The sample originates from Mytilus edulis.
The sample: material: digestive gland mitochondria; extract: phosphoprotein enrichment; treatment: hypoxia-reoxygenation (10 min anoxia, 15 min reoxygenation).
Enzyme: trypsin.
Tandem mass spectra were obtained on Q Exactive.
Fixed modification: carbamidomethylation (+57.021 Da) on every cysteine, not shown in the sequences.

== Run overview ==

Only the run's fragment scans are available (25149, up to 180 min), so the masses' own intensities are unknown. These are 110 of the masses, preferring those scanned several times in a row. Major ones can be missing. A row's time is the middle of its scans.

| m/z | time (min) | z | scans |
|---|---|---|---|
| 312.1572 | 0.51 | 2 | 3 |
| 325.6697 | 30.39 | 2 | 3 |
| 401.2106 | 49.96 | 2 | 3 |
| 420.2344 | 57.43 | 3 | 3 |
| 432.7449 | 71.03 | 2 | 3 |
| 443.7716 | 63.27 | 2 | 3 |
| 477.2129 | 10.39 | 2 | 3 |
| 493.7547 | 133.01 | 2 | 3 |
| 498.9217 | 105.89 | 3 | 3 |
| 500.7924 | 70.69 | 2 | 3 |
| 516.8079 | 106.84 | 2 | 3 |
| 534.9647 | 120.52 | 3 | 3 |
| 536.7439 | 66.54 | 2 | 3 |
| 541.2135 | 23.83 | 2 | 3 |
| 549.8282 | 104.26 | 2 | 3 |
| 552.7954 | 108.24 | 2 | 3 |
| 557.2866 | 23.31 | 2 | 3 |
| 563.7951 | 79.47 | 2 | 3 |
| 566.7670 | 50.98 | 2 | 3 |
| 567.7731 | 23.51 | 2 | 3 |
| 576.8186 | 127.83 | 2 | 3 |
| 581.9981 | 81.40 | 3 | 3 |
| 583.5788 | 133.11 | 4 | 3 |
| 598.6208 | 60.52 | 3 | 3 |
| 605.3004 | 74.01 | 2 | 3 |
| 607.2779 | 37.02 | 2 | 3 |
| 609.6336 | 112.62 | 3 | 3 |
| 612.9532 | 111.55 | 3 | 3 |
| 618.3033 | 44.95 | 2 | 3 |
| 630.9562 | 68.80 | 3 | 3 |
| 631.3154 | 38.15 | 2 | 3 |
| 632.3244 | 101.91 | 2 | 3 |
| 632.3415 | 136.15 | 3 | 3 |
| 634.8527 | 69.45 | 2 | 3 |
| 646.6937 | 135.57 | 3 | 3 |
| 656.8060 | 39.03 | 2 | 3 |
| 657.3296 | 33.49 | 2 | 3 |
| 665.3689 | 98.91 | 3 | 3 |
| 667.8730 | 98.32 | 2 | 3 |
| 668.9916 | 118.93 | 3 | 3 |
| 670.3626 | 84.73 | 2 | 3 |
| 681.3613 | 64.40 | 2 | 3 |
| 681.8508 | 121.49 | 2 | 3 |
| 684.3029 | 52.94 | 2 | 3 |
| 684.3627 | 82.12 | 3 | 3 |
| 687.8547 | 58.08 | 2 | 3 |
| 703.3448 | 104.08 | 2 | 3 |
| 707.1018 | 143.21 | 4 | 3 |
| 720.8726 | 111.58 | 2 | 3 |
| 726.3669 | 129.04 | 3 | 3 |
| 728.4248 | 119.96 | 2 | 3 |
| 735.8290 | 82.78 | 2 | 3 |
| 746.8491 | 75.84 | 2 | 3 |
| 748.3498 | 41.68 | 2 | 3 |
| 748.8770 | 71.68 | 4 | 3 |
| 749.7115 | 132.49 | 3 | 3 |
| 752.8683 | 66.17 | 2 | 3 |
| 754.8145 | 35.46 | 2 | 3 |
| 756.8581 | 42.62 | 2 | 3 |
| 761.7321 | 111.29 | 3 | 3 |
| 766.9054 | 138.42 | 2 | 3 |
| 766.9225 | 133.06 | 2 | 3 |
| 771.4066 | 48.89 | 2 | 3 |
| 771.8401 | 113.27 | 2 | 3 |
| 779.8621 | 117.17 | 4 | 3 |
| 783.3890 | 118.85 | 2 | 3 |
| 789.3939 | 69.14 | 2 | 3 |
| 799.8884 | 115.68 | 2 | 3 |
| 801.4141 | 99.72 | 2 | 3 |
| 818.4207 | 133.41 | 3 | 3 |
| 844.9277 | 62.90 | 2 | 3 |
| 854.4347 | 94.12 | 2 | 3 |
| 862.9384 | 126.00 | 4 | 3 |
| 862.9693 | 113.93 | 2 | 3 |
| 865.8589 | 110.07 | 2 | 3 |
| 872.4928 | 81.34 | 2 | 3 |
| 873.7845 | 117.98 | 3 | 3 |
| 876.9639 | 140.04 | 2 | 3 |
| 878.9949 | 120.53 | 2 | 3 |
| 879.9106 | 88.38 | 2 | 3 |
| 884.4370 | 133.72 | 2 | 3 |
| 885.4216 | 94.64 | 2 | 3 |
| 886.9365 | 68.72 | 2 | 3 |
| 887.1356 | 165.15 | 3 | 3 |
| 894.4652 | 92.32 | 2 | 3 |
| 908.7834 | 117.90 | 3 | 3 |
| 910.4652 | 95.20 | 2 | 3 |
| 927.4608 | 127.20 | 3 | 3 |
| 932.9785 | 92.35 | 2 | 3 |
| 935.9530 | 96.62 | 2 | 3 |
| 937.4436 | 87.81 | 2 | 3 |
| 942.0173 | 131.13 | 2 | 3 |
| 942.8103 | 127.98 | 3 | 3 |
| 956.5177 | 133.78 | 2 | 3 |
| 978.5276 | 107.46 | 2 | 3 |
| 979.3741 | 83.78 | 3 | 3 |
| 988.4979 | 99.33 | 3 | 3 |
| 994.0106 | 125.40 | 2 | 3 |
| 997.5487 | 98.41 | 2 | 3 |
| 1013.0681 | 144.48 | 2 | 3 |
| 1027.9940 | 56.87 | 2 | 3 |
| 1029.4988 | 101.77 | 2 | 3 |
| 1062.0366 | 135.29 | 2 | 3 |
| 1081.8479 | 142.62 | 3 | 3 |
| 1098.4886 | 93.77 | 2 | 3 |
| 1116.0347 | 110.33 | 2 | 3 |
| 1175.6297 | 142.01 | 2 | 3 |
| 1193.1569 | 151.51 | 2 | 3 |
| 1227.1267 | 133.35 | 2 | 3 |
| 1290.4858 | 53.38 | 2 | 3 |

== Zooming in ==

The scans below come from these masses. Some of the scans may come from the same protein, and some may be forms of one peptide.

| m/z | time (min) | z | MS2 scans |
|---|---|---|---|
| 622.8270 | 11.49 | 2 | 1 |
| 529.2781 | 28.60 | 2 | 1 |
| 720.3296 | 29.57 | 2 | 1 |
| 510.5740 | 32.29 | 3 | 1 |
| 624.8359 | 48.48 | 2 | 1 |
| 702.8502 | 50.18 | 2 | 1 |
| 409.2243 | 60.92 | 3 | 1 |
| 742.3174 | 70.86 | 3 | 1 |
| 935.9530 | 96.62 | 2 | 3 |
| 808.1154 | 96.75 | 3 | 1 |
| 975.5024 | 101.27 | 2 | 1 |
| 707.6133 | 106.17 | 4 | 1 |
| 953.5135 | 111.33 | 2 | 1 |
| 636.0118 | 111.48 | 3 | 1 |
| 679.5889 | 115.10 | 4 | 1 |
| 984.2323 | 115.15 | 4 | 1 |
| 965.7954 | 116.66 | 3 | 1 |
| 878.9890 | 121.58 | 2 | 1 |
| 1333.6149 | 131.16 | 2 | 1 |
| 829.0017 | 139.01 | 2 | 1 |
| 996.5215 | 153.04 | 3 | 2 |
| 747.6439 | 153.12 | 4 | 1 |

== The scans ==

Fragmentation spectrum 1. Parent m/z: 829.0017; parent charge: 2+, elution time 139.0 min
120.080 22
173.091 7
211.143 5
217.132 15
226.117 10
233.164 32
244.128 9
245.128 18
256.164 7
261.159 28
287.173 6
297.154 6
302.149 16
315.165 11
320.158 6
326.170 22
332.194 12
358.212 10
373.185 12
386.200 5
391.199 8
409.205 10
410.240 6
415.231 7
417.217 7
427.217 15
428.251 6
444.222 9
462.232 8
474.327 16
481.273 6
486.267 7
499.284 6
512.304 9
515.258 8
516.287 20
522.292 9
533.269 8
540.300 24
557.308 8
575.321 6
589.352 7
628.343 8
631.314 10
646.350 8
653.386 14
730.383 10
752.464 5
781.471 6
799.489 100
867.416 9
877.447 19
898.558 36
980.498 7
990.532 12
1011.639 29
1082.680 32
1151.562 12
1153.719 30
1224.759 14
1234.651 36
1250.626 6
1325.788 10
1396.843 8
Proposed peptides:
#1 IFATAAALVPLDTLIK [0.99]
Source protein: AtuD (MEDL_7309, A0A8S3Q7W6)
Matched peaks:
m/z 474.327: y4
m/z 589.352: y5
m/z 799.489: y7
m/z 898.558: y8
m/z 1011.639: y9
m/z 1082.680: y10
m/z 1153.719: y11
m/z 1224.759: y12
m/z 1325.788: y13
m/z 1396.843: y14
m/z 261.159: b2
m/z 332.194: b3
m/z 575.321: b6
m/z 646.350: b7
m/z 781.471: y7-H2O
m/z 415.231: b4-H2O
m/z 486.267: b5-H2O
m/z 557.308: b6-H2O
m/z 628.343: b7-H2O
m/z 233.164: a2
m/z 173.091: AT internal
m/z 211.143: PL internal
m/z 226.117: ATA-H2O internal
m/z 244.128: ATA internal
m/z 256.164: AAL internal
m/z 302.149: FAT-H2O internal
m/z 315.165: ATAA internal
m/z 320.158: FAT internal
m/z 326.170: PLD internal
m/z 391.199: FATA internal
m/z 427.217: PLDT internal
m/z 540.300: PLDTL internal
m/z 653.386: PLDTLI internal
m/z 120.080: immonium F
Apparently also in the isolation window: GITEHTIDINGVPFLFVDVGGQR, charge 3, m/z 828.77; its peaks: y4 417.217, y5 516.287, y6 631.314, y7 730.383, b8 867.416, y8 877.447, b9 980.498, y9 990.532, b11 1151.562, y11 1234.651, b12 1250.626

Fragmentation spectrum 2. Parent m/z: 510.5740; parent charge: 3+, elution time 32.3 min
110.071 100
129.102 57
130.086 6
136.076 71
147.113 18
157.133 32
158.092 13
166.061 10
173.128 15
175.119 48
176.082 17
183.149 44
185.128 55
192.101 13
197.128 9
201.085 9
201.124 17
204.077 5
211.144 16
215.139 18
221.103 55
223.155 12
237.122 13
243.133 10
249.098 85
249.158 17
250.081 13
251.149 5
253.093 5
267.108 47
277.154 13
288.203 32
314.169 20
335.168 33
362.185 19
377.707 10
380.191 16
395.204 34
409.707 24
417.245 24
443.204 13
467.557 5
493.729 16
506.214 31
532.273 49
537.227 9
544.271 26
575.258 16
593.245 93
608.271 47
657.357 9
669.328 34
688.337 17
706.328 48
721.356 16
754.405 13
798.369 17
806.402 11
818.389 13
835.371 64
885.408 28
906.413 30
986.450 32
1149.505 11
Proposed peptides:
#1 EHIYTSEHDELR via the M+1 peak [0.99]
Source protein: AtuD (MEDL_7309, A0A8S3Q7W6)
Matched peaks:
m/z 175.119: y1
m/z 288.203: y2
m/z 417.245: y3
m/z 532.273: y4
m/z 669.328: y5
m/z 335.168: y5^2
m/z 798.369: y6
m/z 885.408: y7
m/z 443.204: y7^2
m/z 986.450: y8
m/z 493.729: y8^2
m/z 1149.505: y9
m/z 575.258: y9^2
m/z 267.108: b2
m/z 380.191: b3
m/z 158.092: y1-NH3
m/z 249.098: b2-H2O
m/z 362.185: b3-H2O
m/z 215.139: EL-CO internal
m/z 223.155: HI-CO internal
m/z 243.133: EL internal
m/z 249.158: IY-CO internal
m/z 251.149: HI internal
m/z 253.093: HD internal
m/z 277.154: IY internal
m/z 110.071: immonium H
m/z 136.076: immonium Y

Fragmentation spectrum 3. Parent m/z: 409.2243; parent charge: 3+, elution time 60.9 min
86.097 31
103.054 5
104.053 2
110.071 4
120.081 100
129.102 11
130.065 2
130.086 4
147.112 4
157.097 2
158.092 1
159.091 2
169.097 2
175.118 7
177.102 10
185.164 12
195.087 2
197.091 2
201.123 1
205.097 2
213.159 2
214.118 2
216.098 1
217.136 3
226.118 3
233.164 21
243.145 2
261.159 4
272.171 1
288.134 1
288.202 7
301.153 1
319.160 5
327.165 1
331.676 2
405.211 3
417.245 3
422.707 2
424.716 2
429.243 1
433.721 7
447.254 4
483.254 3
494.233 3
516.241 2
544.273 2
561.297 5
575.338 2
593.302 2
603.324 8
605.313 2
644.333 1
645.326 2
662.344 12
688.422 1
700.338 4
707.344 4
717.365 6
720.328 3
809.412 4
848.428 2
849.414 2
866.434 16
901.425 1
Proposed peptides:
#1 FLVGFTNKGDK [0.99]
Source protein: Translocon-associated protein subunit alpha (MEDL_60177, A0A8S3V1R7)
Matched peaks:
m/z 147.112: y1
m/z 319.160: y3
m/z 447.254: y4
m/z 561.297: y5
m/z 662.344: y6
m/z 331.676: y6^2
m/z 809.412: y7
m/z 405.211: y7^2
m/z 866.434: y8
m/z 433.721: y8^2
m/z 483.254: y9^2
m/z 261.159: b2
m/z 417.245: b4
m/z 129.102: y1-H2O
m/z 130.086: y1-NH3
m/z 301.153: y3-H2O
m/z 429.243: y4-H2O
m/z 544.273: y5-NH3
m/z 644.333: y6-H2O
m/z 848.428: y8-H2O
m/z 849.414: y8-NH3
m/z 424.716: y8-H2O^2
m/z 243.145: b2-H2O
m/z 233.164: a2
m/z 157.097: VG internal
m/z 177.102: GF-CO internal
m/z 185.164: LV-CO internal
m/z 205.097: GF internal
m/z 213.159: LV internal
m/z 216.098: TN internal
m/z 86.097: immonium L/I
m/z 120.081: immonium F

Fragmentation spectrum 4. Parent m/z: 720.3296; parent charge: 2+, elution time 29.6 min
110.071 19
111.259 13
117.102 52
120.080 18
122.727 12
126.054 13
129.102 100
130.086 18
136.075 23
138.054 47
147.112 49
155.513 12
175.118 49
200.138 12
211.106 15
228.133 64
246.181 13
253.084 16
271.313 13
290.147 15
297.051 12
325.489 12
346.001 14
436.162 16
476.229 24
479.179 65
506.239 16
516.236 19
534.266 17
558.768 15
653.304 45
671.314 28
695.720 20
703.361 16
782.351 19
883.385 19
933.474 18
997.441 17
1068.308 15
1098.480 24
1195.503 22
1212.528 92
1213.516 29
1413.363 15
Proposed peptides:
#1 VQNTNTEFCQAK [0.99]
Source protein: PDCD6IP (MEDL_25009, A0A8S3RW76)
Matched peaks:
m/z 147.112: y1
m/z 506.239: y4
m/z 653.304: y5
m/z 782.351: y6
m/z 883.385: y7
m/z 997.441: y8
m/z 1098.480: y9
m/z 1212.528: y10
m/z 228.133: b2
m/z 129.102: y1-H2O
m/z 130.086: y1-NH3
m/z 1195.503: y10-NH3
m/z 211.106: b2-NH3
m/z 200.138: a2
m/z 436.162: FCQ internal
m/z 120.080: immonium F

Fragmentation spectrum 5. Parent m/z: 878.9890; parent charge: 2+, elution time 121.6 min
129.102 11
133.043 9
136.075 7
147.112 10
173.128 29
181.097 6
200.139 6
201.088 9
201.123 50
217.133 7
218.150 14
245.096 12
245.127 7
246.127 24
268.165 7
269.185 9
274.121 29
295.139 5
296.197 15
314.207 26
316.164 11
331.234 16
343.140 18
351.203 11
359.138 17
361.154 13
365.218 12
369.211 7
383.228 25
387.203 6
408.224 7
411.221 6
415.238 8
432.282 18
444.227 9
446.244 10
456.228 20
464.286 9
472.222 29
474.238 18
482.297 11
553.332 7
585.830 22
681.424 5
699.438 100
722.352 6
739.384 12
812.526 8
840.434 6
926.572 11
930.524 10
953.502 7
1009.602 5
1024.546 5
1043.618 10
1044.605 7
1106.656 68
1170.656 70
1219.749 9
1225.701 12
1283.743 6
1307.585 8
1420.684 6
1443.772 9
Proposed peptides:
#1 SLICLPM[Oxidation]NLPGITIAK [0.99]
Source protein: AtuD (MEDL_7309, A0A8S3Q7W6)
Matched peaks:
m/z 147.112: y1
m/z 218.150: y2
m/z 331.234: y3
m/z 432.282: y4
m/z 699.438: y7
m/z 812.526: y8
m/z 926.572: y9
m/z 1170.656: y11
m/z 585.830: y11^2
m/z 1283.743: y12
m/z 1443.772: y13
m/z 201.123: b2
m/z 314.207: b3
m/z 474.238: b4
m/z 129.102: y1-H2O
m/z 200.139: y2-H2O
m/z 681.424: y7-H2O
m/z 1009.602: y10-CH4SO
m/z 1106.656: y11-CH4SO
m/z 1219.749: y12-CH4SO
m/z 296.197: b3-H2O
m/z 456.228: b4-H2O
m/z 173.128: a2
m/z 446.244: a4
m/z 245.096: PM[Oxidation] internal
m/z 246.127: IC-CO internal
m/z 268.165: LPG internal
m/z 274.121: IC internal
m/z 359.138: PM[Oxidation]N internal
m/z 369.211: PGIT internal
m/z 387.203: LIC internal
m/z 472.222: LPM[Oxidation]N internal
m/z 482.297: PGITI internal
m/z 553.332: PGITIA internal
m/z 133.043: immonium C(cam)

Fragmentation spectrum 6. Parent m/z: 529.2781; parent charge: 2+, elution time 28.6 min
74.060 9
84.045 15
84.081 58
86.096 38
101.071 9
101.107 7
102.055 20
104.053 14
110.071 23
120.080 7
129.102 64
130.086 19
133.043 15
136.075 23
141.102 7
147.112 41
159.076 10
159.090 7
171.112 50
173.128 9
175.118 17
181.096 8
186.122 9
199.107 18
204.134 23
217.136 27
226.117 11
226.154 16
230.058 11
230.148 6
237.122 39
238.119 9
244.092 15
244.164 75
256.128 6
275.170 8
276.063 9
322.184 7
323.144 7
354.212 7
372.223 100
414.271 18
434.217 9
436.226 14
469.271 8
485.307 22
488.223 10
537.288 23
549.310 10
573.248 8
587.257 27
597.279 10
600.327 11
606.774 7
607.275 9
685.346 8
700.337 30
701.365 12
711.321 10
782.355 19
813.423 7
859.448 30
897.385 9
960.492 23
Proposed peptides:
#1 PTGTTDLPAGK [0.99]
Source protein: Translocon-associated protein subunit alpha (MEDL_60177, A0A8S3V1R7)
Matched peaks:
m/z 147.112: y1
m/z 204.134: y2
m/z 275.170: y3
m/z 372.223: y4
m/z 485.307: y5
m/z 600.327: y6
m/z 859.448: y9
m/z 960.492: y10
m/z 199.107: b2
m/z 256.128: b3
m/z 573.248: b6
m/z 129.102: y1-H2O
m/z 130.086: y1-NH3
m/z 186.122: y2-H2O
m/z 354.212: y4-H2O
m/z 181.096: b2-H2O
m/z 238.119: b3-H2O
m/z 171.112: a2
m/z 226.117: PAG internal
m/z 74.060: immonium T
m/z 84.081: immonium K-NH3
m/z 86.096: immonium L/I
m/z 101.107: immonium K

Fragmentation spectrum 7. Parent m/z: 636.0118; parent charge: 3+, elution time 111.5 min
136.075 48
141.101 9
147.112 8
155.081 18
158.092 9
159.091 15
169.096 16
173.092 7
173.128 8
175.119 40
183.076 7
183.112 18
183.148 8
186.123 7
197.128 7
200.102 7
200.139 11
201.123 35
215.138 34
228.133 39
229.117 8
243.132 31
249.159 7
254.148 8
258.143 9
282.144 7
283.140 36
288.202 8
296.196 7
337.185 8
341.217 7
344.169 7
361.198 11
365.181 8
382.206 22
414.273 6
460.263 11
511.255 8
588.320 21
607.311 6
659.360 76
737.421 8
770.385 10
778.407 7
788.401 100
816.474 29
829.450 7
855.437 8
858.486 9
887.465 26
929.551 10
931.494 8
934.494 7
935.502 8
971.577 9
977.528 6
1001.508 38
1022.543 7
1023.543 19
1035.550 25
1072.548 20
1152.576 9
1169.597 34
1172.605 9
Proposed peptides:
#1 IEINGPLPANVEAQVWR [0.99]
Source protein: ADAMTS13 (MEDL_63004, A0A8S3V114)
Matched peaks:
m/z 175.119: y1
m/z 361.198: y2
m/z 460.263: y3
m/z 588.320: y4
m/z 659.360: y5
m/z 788.401: y6
m/z 887.465: y7
m/z 1001.508: y8
m/z 1072.548: y9
m/z 1169.597: y10
m/z 243.132: b2
m/z 737.421: b7
m/z 158.092: y1-NH3
m/z 344.169: y2-NH3
m/z 770.385: y6-H2O
m/z 1152.576: y10-NH3
m/z 607.311: b6-NH3
m/z 215.138: a2
m/z 141.101: PA-CO internal
m/z 155.081: GP internal
m/z 169.096: PA internal
m/z 200.102: AQ internal
m/z 200.139: IN-CO internal
m/z 201.123: VE-CO internal
m/z 228.133: IN internal
m/z 229.117: VE internal
m/z 283.140: PAN internal
m/z 382.206: INGP internal
m/z 159.091: immonium W

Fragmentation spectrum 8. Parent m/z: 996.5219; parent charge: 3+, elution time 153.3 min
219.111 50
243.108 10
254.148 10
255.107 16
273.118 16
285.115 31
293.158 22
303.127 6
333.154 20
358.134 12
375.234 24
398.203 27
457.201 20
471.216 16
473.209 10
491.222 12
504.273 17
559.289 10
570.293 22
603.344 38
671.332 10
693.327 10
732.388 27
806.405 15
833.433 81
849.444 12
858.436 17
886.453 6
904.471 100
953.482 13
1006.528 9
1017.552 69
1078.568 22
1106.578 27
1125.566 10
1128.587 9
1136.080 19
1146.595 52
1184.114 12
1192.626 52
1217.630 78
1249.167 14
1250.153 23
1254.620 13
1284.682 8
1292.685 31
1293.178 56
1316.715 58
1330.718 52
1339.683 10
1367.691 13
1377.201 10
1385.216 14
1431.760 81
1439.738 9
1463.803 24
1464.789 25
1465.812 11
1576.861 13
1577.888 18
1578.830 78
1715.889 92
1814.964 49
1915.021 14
Proposed peptides:
#1 AFGQSILDNQVVHFTLAELATEVESLR [0.99]
Source protein: AtuD (MEDL_7309, A0A8S3Q7W6)
Matched peaks:
m/z 375.234: y3
m/z 504.273: y4
m/z 603.344: y5
m/z 732.388: y6
m/z 833.433: y7
m/z 904.471: y8
m/z 1017.552: y9
m/z 1146.595: y10
m/z 1217.630: y11
m/z 1330.718: y12
m/z 1431.760: y13
m/z 1578.830: y14
m/z 1715.889: y15
m/z 1814.964: y16
m/z 1078.568: y19^2
m/z 1136.080: y20^2
m/z 1192.626: y21^2
m/z 1249.167: y22^2
m/z 1292.685: y23^2
m/z 1385.216: y25^2
m/z 219.111: b2
m/z 491.222: b5
m/z 1128.587: b21^2
m/z 886.453: y8-H2O
m/z 849.444: y15-H2O^2
m/z 473.209: b5-H2O
m/z 243.108: NQ internal
m/z 255.107: GQS-H2O internal
m/z 273.118: GQS internal
m/z 333.154: FGQ internal
m/z 358.134: DNQ internal
m/z 457.201: DNQV internal
m/z 471.216: LDNQ internal
m/z 1293.178: y23^2 isotope

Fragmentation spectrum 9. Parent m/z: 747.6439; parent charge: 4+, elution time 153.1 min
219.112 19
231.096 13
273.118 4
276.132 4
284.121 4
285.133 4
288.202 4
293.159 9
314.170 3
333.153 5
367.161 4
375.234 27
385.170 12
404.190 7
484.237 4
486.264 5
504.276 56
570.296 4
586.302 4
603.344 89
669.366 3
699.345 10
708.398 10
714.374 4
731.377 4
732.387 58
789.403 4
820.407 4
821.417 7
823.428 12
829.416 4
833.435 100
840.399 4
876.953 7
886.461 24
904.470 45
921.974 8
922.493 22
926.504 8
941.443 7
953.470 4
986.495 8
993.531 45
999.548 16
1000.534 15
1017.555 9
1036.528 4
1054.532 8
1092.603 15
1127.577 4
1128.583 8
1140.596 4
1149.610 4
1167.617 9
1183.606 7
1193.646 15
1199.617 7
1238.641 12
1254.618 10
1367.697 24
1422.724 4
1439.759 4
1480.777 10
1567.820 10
Same neutral mass as scan 8, at another charge and at about the same time. The peaks in common include that scan's b21^2, y3, y4, y5, y6, y7, y8 and y9.
Proposed peptides:
#1 AFGQSILDNQVVHFTLAELATEVESLR [0.90]
Source protein: AtuD (MEDL_7309, A0A8S3Q7W6)
Matched peaks:
m/z 288.202: y2
m/z 375.234: y3
m/z 504.276: y4
m/z 603.344: y5
m/z 732.387: y6
m/z 833.435: y7
m/z 904.470: y8
m/z 1017.555: y9
m/z 219.112: b2
m/z 276.132: b3
m/z 404.190: b4
m/z 829.416: b15^2
m/z 1128.583: b21^2
m/z 486.264: y4-H2O
m/z 714.374: y6-H2O
m/z 886.461: y8-H2O
m/z 999.548: y9-H2O
m/z 1000.534: y9-NH3
m/z 1199.617: y11-H2O
m/z 1127.577: y20-NH3^2
m/z 1183.606: y21-H2O^2
m/z 586.302: b6-H2O
m/z 820.407: b15-H2O^2
m/z 876.953: b16-H2O^2
m/z 231.096: TE internal
m/z 273.118: GQS internal
m/z 285.133: HF internal
m/z 314.170: LAE internal
m/z 333.153: FGQ internal
Apparently also in the isolation window: DSVTVAVDAVIYSR, charge 2, m/z 747.89; its peaks: y6 708.398, y7 823.428, y8 922.493, y9 993.531, y10 1092.603, y11 1193.646

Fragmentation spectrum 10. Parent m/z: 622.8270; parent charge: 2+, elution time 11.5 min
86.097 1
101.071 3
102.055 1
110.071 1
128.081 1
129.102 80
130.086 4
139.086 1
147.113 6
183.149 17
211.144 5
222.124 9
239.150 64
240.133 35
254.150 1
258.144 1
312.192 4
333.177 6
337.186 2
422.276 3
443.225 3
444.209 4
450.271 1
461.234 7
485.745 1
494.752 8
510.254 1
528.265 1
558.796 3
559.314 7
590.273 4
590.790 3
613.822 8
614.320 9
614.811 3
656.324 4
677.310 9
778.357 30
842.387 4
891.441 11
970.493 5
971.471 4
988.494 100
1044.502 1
Proposed peptides:
#1 QKPITSEQGEK [0.99]
Source protein: CDC42 (MEDL_28410, A0A8S3S230)
Matched peaks:
m/z 147.113: y1
m/z 333.177: y3
m/z 461.234: y4
m/z 590.273: y5
m/z 677.310: y6
m/z 778.357: y7
m/z 891.441: y8
m/z 988.494: y9
m/z 494.752: y9^2
m/z 558.796: y10^2
m/z 129.102: y1-H2O
m/z 130.086: y1-NH3
m/z 258.144: y2-H2O
m/z 443.225: y4-H2O
m/z 444.209: y4-NH3
m/z 971.471: y9-NH3
m/z 485.745: y9-H2O^2
m/z 239.150: b2-H2O
m/z 240.133: b2-NH3
m/z 337.186: b3-NH3
m/z 450.271: b4-NH3
m/z 101.071: a1
m/z 613.822: precursor-H2O^2
m/z 614.320: precursor-NH3^2
m/z 183.149: PI-CO internal
m/z 211.144: PI internal
m/z 312.192: PIT internal
m/z 528.265: PITSE internal
m/z 656.324: PITSEQ internal
m/z 86.097: immonium L/I
m/z 102.055: immonium E

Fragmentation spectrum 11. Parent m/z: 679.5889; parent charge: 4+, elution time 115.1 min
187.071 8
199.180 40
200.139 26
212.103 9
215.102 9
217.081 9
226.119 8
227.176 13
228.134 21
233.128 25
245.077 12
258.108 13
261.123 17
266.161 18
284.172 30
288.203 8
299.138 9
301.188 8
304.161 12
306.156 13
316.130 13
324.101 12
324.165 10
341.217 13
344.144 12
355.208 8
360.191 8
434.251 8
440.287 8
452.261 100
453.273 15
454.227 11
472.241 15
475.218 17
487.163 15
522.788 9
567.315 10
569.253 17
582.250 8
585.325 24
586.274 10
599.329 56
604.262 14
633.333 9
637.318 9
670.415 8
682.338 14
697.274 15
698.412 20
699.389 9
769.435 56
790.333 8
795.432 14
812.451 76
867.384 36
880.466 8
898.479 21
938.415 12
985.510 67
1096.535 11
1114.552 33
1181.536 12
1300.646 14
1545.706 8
Proposed peptides: no reliable match

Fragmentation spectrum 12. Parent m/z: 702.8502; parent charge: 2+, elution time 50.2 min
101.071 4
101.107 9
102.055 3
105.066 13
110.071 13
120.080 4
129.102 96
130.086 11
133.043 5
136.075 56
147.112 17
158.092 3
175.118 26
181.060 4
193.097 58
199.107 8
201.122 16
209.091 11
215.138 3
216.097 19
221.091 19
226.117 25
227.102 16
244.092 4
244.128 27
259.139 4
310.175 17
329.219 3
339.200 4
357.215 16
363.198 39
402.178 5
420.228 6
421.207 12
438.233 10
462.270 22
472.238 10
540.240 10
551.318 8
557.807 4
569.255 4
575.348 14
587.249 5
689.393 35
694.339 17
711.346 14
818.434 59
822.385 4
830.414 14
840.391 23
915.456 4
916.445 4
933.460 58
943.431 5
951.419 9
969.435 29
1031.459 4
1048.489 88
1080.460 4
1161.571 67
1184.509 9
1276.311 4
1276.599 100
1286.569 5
Proposed peptides:
#1 KDIDDENLVSTR [0.99]
Source protein: Uncharacterized protein (MEDL_57532, A0A8S3UWB9)
Matched peaks:
m/z 175.118: y1
m/z 363.198: y3
m/z 462.270: y4
m/z 575.348: y5
m/z 689.393: y6
m/z 818.434: y7
m/z 933.460: y8
m/z 1048.489: y9
m/z 1161.571: y10
m/z 1276.599: y11
m/z 244.128: b2
m/z 357.215: b3
m/z 472.238: b4
m/z 943.431: b8
m/z 158.092: y1-NH3
m/z 259.139: y2-NH3
m/z 915.456: y8-H2O
m/z 1031.459: y9-NH3
m/z 226.117: b2-H2O
m/z 227.102: b2-NH3
m/z 339.200: b3-H2O
m/z 569.255: b5-H2O
m/z 101.107: a1
m/z 329.219: a3
m/z 694.339: precursor-NH3^2
m/z 216.097: EN-CO internal
m/z 244.092: EN internal
m/z 102.055: immonium E

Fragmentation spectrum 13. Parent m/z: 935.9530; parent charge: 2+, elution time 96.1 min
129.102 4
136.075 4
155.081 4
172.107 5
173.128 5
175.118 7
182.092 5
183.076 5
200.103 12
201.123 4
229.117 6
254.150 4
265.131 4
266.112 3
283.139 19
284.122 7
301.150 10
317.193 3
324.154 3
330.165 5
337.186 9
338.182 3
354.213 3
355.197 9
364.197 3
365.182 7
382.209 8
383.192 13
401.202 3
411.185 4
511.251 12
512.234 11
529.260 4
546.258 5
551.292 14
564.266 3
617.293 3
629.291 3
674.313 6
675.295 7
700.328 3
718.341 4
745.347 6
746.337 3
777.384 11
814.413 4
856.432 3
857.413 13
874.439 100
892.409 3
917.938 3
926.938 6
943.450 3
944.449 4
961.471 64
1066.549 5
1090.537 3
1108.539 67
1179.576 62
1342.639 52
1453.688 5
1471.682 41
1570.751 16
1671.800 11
Proposed peptides:
#1 QATVEYAFSPPESFAAR [0.99]
Source protein: Translocon-associated protein subunit alpha (MEDL_60177, A0A8S3V1R7)
Matched peaks:
m/z 175.118: y1
m/z 317.193: y3
m/z 551.292: y5
m/z 777.384: y7
m/z 874.439: y8
m/z 961.471: y9
m/z 1108.539: y10
m/z 1179.576: y11
m/z 1342.639: y12
m/z 1471.682: y13
m/z 1570.751: y14
m/z 1671.800: y15
m/z 200.103: b2
m/z 301.150: b3
m/z 529.260: b5
m/z 856.432: y8-H2O
m/z 857.413: y8-NH3
m/z 944.449: y9-NH3
m/z 1090.537: y10-H2O
m/z 546.258: y10-NH3^2
m/z 182.092: b2-H2O
m/z 183.076: b2-NH3
m/z 283.139: b3-H2O
m/z 284.122: b3-NH3
m/z 382.209: b4-H2O
m/z 383.192: b4-NH3
m/z 511.251: b5-H2O
m/z 512.234: b5-NH3
m/z 674.313: b6-H2O
m/z 675.295: b6-NH3
m/z 745.347: b7-H2O
m/z 746.337: b7-NH3
m/z 892.409: b8-H2O
m/z 172.107: a2
m/z 926.938: precursor-H2O^2
m/z 173.128: TV-CO internal
m/z 201.123: TV internal
m/z 229.117: VE internal
m/z 324.154: PPE internal
m/z 330.165: TVE internal
m/z 401.202: ATVE internal
m/z 411.185: SPPE internal
m/z 629.291: PPESFA internal
m/z 136.075: immonium Y

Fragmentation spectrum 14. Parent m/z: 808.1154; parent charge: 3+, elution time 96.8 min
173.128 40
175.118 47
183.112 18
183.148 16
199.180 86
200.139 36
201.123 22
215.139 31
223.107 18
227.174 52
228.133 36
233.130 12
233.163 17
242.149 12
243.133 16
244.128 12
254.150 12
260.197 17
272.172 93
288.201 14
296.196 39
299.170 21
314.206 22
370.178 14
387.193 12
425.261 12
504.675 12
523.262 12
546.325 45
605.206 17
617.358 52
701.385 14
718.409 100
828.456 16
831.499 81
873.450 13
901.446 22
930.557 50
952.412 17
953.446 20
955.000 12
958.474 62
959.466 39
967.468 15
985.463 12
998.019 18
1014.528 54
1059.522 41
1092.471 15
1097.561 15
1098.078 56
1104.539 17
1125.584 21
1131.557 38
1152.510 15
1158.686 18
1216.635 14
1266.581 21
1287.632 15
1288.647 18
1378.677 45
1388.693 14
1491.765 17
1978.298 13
Proposed peptides:
#1 ILSLSYAESGNKDIVITAGTQLK via the M+1 peak [0.99]
Source protein: Uncharacterized protein (MEDL_57532, A0A8S3UWB9)
Matched peaks:
m/z 260.197: y2
m/z 546.325: y5
m/z 617.358: y6
m/z 718.409: y7
m/z 831.499: y8
m/z 930.557: y9
m/z 1158.686: y11
m/z 998.019: y19^2
m/z 1098.078: y21^2
m/z 227.174: b2
m/z 314.206: b3
m/z 1378.677: b13
m/z 1491.765: b14
m/z 701.385: y7-NH3
m/z 828.456: y16-H2O^2
m/z 296.196: b3-H2O
m/z 199.180: a2
m/z 173.128: LS-CO internal
m/z 183.112: LS-H2O internal
m/z 201.123: LS internal
m/z 215.139: IT internal
m/z 242.149: QL internal
m/z 244.128: KD internal

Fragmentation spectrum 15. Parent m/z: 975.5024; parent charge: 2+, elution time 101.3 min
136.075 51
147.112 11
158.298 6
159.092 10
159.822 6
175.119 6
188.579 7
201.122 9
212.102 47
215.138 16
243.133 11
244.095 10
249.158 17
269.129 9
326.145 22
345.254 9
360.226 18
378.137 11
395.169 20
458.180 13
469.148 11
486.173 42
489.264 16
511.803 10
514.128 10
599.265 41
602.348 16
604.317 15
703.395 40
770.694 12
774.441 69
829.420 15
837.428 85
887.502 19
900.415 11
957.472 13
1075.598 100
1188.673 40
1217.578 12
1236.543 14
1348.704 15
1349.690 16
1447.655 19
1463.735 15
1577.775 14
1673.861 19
Proposed peptides:
#1 YLPNNCITSIATLENVK [0.99]
Source protein: RUN domain-containing protein 3A,RUN domain-containing protein 3B (MEDL_37965, A0A8S3SVL1)
Matched peaks:
m/z 147.112: y1
m/z 360.226: y3
m/z 489.264: y4
m/z 602.348: y5
m/z 703.395: y6
m/z 774.441: y7
m/z 1075.598: y10
m/z 1188.673: y11
m/z 1348.704: y12
m/z 1673.861: y15
m/z 837.428: y15^2
m/z 249.158: a2
m/z 201.122: SI internal
m/z 212.102: PN internal
m/z 215.138: IT internal
m/z 243.133: LE internal
m/z 326.145: PNN internal
m/z 486.173: PNNC internal
m/z 136.075: immonium Y

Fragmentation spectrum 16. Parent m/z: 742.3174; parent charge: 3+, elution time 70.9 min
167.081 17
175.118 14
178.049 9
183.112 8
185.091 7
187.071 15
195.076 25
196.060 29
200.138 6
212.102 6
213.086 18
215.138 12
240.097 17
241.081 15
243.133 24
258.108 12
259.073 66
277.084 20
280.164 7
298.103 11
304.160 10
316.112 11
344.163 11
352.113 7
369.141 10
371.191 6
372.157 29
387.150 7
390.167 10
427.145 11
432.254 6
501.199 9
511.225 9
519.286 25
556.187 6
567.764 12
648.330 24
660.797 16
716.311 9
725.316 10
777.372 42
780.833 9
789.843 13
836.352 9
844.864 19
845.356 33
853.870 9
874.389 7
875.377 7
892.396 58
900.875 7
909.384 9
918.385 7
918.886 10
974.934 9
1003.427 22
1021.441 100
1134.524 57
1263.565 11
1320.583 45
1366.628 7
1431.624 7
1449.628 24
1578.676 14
Proposed peptides: not identified

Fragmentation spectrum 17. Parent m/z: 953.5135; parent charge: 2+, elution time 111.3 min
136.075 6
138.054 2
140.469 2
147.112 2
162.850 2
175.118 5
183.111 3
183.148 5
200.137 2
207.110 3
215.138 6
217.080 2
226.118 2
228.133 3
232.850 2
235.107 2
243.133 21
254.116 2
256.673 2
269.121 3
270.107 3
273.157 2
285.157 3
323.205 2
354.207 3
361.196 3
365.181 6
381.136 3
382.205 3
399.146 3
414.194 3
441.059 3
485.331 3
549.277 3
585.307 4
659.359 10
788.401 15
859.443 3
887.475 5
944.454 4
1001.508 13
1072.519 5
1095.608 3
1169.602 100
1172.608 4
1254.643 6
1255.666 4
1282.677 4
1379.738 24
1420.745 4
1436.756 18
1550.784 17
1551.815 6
The same neutral mass as scan 7, at another charge and at about the same time. Recurring here: scan 7's b2, y1, y2, y5, y6, y7, y8 and y10.
Proposed peptides:
#1 IEINGPLPANVEAQVWR [0.99]
Source protein: ADAMTS13 (MEDL_63004, A0A8S3V114)
Matched peaks:
m/z 175.118: y1
m/z 361.196: y2
m/z 659.359: y5
m/z 788.401: y6
m/z 887.475: y7
m/z 1001.508: y8
m/z 1169.602: y10
m/z 585.307: y10^2
m/z 1282.677: y11
m/z 1379.738: y12
m/z 1436.756: y13
m/z 1550.784: y14
m/z 243.133: b2
m/z 215.138: a2
m/z 200.137: IN-CO internal
m/z 228.133: IN internal
m/z 269.121: NGP internal
m/z 285.157: ING internal
m/z 382.205: INGP internal
m/z 414.194: EING internal

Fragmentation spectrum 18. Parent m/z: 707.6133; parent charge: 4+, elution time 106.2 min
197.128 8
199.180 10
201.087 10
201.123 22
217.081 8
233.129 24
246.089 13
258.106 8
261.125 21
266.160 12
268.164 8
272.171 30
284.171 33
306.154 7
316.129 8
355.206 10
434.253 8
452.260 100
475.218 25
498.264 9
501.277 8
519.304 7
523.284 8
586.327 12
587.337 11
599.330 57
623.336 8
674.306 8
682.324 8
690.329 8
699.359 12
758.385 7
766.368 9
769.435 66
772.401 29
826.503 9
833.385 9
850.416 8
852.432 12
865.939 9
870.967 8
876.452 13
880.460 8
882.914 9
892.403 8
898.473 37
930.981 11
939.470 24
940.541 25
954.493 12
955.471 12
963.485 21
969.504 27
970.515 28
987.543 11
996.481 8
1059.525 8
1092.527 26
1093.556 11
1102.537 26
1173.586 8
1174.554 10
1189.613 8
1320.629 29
Proposed peptides:
#1 KIIDKDINPYVDEWEAEGIFPAHK [0.90]
Source protein: AtuD (MEDL_7309, A0A8S3Q7W6)
Matched peaks:
m/z 284.171: y2
m/z 355.206: y3
m/z 452.260: y4
m/z 599.330: y5
m/z 769.435: y7
m/z 898.473: y8
m/z 969.504: y9
m/z 826.503: b7
m/z 940.541: b8
m/z 519.304: b9^2
m/z 772.401: b13^2
m/z 266.160: y2-H2O
m/z 434.253: y4-H2O
m/z 880.460: y8-H2O
m/z 699.359: b12-NH3^2
m/z 258.106: AEG internal
m/z 306.154: PAH internal
m/z 475.218: PYVD internal
m/z 970.515: y9 isotope

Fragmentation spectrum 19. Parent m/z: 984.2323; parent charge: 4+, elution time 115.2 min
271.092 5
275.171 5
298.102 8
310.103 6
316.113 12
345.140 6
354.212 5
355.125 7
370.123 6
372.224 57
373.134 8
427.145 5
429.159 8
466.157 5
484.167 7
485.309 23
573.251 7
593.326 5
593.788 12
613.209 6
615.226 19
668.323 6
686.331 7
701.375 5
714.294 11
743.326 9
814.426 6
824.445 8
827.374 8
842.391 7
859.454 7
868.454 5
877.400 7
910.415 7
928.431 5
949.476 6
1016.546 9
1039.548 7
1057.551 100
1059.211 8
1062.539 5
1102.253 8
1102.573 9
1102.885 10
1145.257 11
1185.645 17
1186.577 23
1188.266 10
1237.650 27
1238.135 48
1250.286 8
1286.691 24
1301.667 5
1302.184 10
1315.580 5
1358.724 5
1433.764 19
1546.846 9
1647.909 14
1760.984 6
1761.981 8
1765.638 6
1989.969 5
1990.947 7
Relative to scan 6, the neutral mass is about 2876.36 Da heavier. The peaks in common include scan 6's y3, y4, y5 and y9.
Proposed peptides:
#1 GEGEEEEETTQLKPSEDADVITLFTKPTGTTDLPAGK [0.90]
Source protein: Translocon-associated protein subunit alpha (MEDL_60177, A0A8S3V1R7)
Matched peaks:
m/z 275.171: y3
m/z 372.224: y4
m/z 485.309: y5
m/z 701.375: y7
m/z 859.454: y9
m/z 1057.551: y11
m/z 1185.645: y12
m/z 593.326: y12^2
m/z 1286.691: y13
m/z 1433.764: y14
m/z 1546.846: y15
m/z 1647.909: y16
m/z 824.445: y16^2
m/z 1760.984: y17
m/z 1237.650: y24^2
m/z 1301.667: y25^2
m/z 373.134: b4
m/z 354.212: y4-H2O
m/z 1039.548: y11-H2O
m/z 355.125: b4-H2O
m/z 484.167: b5-H2O
m/z 613.209: b6-H2O
m/z 1315.580: b24-H2O^2
m/z 345.140: a4
m/z 298.102: EGE-H2O internal
m/z 316.113: EGE internal
m/z 429.159: PSED internal
m/z 573.251: PTGTTD internal
m/z 615.226: PSEDAD internal
m/z 1761.981: y17 isotope

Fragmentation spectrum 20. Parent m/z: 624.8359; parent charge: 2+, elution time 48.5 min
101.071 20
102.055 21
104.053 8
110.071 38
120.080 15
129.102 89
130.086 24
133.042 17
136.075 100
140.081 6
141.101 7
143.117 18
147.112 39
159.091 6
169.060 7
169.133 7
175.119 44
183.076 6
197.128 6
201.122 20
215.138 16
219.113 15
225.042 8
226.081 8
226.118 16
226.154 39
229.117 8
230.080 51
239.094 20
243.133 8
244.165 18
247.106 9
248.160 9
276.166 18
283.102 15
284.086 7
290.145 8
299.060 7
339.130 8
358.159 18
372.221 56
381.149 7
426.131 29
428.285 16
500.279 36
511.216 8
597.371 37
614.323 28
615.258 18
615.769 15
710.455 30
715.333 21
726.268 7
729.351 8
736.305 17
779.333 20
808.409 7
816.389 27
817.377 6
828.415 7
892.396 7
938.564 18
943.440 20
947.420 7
Proposed peptides:
#1 YM[Oxidation]DILPKPQK [0.99]
Source protein: AtuD (MEDL_7309, A0A8S3Q7W6)
Matched peaks:
m/z 147.112: y1
m/z 372.221: y3
m/z 597.371: y5
m/z 710.455: y6
m/z 938.564: y8
m/z 426.131: b3
m/z 129.102: y1-H2O
m/z 130.086: y1-NH3
m/z 247.106: b2-CH4SO
m/z 101.071: immonium Q
m/z 104.053: immonium M
m/z 136.075: immonium Y

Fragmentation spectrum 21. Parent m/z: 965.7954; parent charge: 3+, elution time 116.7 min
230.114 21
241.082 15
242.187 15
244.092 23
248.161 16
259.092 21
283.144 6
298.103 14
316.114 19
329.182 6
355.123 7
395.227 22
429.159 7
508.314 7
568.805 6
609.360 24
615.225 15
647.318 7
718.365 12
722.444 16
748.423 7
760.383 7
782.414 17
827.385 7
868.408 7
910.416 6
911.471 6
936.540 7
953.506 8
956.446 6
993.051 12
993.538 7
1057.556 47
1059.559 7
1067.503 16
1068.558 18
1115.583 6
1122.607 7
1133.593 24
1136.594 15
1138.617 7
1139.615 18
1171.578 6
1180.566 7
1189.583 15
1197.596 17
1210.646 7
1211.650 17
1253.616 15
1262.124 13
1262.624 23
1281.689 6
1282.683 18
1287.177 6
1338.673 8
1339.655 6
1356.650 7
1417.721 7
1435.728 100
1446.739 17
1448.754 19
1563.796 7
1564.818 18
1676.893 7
Against scan 19, the neutral mass is about 1038.54 Da lighter. Shifted by that mass: scan 19's y13 to 248.161 (y2 here), y14 to 395.227 (y3 here), y15 to 508.314 (y4 here), y16 to 609.360 (y5 here), y17 to 722.444 (y6 here).
Proposed peptides:
#1 GEGEEEEETTQLKPSEDADVITLFTK [0.99]
Source protein: Translocon-associated protein subunit alpha (MEDL_60177, A0A8S3V1R7)
Matched peaks:
m/z 248.161: y2
m/z 395.227: y3
m/z 508.314: y4
m/z 609.360: y5
m/z 722.444: y6
m/z 936.540: y8
m/z 1122.607: y10
m/z 1338.673: y12
m/z 1435.728: y13
m/z 718.365: y13^2
m/z 782.414: y14^2
m/z 1676.893: y15
m/z 953.506: y17^2
m/z 1068.558: y19^2
m/z 1197.596: y21^2
m/z 1262.124: y22^2
m/z 244.092: b3
m/z 1417.721: y13-H2O
m/z 1059.559: y19-H2O^2
m/z 1253.616: y22-NH3^2
m/z 355.123: b4-H2O
m/z 230.114: TQ internal
m/z 241.082: EE-H2O internal
m/z 242.187: LK internal
m/z 259.092: EE internal
m/z 298.103: EGE-H2O internal
m/z 316.114: EGE internal
m/z 429.159: PSED internal
m/z 615.225: PSEDAD internal
m/z 1262.624: y22^2 isotope

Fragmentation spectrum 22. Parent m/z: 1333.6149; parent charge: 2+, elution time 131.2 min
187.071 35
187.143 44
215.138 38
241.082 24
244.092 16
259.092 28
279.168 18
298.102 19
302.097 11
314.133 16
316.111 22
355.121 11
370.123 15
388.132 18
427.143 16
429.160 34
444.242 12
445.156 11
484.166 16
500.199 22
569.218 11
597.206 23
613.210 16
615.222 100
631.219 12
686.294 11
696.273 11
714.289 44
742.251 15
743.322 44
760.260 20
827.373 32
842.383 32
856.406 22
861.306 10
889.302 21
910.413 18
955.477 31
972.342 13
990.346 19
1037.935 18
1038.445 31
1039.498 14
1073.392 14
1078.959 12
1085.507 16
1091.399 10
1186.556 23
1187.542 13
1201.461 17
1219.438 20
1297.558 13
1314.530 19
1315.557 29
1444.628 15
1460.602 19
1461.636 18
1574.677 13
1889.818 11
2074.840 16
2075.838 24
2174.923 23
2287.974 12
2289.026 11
Proposed peptides:
#1 GEGEEEEETTQLKPSEDADVITLF [0.90]
Source protein: Translocon-associated protein subunit alpha (MEDL_60177, A0A8S3V1R7)
Matched peaks:
m/z 279.168: y2
m/z 187.071: b2
m/z 244.092: b3
m/z 631.219: b6
m/z 760.260: b7
m/z 889.302: b8
m/z 990.346: b9
m/z 1091.399: b10
m/z 2074.840: b19
m/z 1037.935: b19^2
m/z 355.121: b4-H2O
m/z 484.166: b5-H2O
m/z 613.210: b6-H2O
m/z 742.251: b7-H2O
m/z 972.342: b9-H2O
m/z 1073.392: b10-H2O
m/z 1314.530: b12-H2O
m/z 1078.959: b20-NH3^2
m/z 861.306: a8
m/z 298.102: EGE-H2O internal
m/z 302.097: DAD internal
m/z 314.133: PSE internal
m/z 316.111: EGE internal
m/z 370.123: EEE-H2O internal
m/z 388.132: EEE internal
m/z 429.160: PSED internal
m/z 444.242: TTQL internal
m/z 445.156: EGEE internal
m/z 500.199: PSEDA internal
m/z 615.222: PSEDAD internal
m/z 1038.445: b19^2 isotope
m/z 2075.838: b19 isotope

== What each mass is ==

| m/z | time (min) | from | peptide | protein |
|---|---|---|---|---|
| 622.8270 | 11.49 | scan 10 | QKPITSEQGEK | CDC42 (A0A8S3S230) |
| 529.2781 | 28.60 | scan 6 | PTGTTDLPAGK | Translocon-associated protein subunit alpha (A0A8S3V1R7) |
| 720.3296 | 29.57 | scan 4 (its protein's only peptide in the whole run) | VQNTNTEFCQAK | PDCD6IP (A0A8S3RW76) (rests on one peptide) |
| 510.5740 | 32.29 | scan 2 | EHIYTSEHDELR via the M+1 peak | AtuD (A0A8S3Q7W6) |
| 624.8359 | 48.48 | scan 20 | YM[Oxidation]DILPKPQK | AtuD (A0A8S3Q7W6) |
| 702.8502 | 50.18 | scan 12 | KDIDDENLVSTR | Uncharacterized protein (A0A8S3UWB9) |
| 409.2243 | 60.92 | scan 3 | FLVGFTNKGDK | Translocon-associated protein subunit alpha (A0A8S3V1R7) |
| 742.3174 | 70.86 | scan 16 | no label | - |
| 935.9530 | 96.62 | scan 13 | QATVEYAFSPPESFAAR | Translocon-associated protein subunit alpha (A0A8S3V1R7) |
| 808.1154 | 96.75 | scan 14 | ILSLSYAESGNKDIVITAGTQLK via the M+1 peak | Uncharacterized protein (A0A8S3UWB9) |
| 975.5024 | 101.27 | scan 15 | YLPNNCITSIATLENVK | RUN domain-containing protein 3A,RUN domain-containing protein 3B (A0A8S3SVL1) |
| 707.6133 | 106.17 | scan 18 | KIIDKDINPYVDEWEAEGIFPAHK | AtuD (A0A8S3Q7W6) |
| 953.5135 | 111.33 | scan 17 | IEINGPLPANVEAQVWR | ADAMTS13 (A0A8S3V114) |
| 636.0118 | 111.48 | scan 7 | IEINGPLPANVEAQVWR | ADAMTS13 (A0A8S3V114) |
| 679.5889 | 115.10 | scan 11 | no label | - |
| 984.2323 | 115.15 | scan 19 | GEGEEEEETTQLKPSEDADVITLFTKPTGTTDLPAGK | Translocon-associated protein subunit alpha (A0A8S3V1R7) |
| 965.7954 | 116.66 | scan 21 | GEGEEEEETTQLKPSEDADVITLFTK | Translocon-associated protein subunit alpha (A0A8S3V1R7) |
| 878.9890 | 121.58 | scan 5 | SLICLPM[Oxidation]NLPGITIAK | AtuD (A0A8S3Q7W6) |
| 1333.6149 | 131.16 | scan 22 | GEGEEEEETTQLKPSEDADVITLF | Translocon-associated protein subunit alpha (A0A8S3V1R7) |
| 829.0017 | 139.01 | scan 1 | IFATAAALVPLDTLIK | AtuD (A0A8S3Q7W6) |
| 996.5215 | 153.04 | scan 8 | AFGQSILDNQVVHFTLAELATEVESLR | AtuD (A0A8S3Q7W6) |
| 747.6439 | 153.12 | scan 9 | AFGQSILDNQVVHFTLAELATEVESLR | AtuD (A0A8S3Q7W6) |

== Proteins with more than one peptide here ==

- Scans 1, 2, 5, 8, 9, 18 and 20: 6 peptides of AtuD (MEDL_7309, A0A8S3Q7W6). These scans cover residues 36-47, 52-75, 218-233, 280-295, 306-332 and 412-421 of its 423 residues.
- Scans 3, 6, 13, 19, 21 and 22: 6 peptides of Translocon-associated protein subunit alpha (MEDL_60177, A0A8S3V1R7). These scans cover residues 49-85, 89-99 and 137-153 of its 276 residues.
- Scans 12 and 14: 2 peptides of Uncharacterized protein (MEDL_57532, A0A8S3UWB9). These scans cover residues 512-534 and 544-555 of its 607 residues.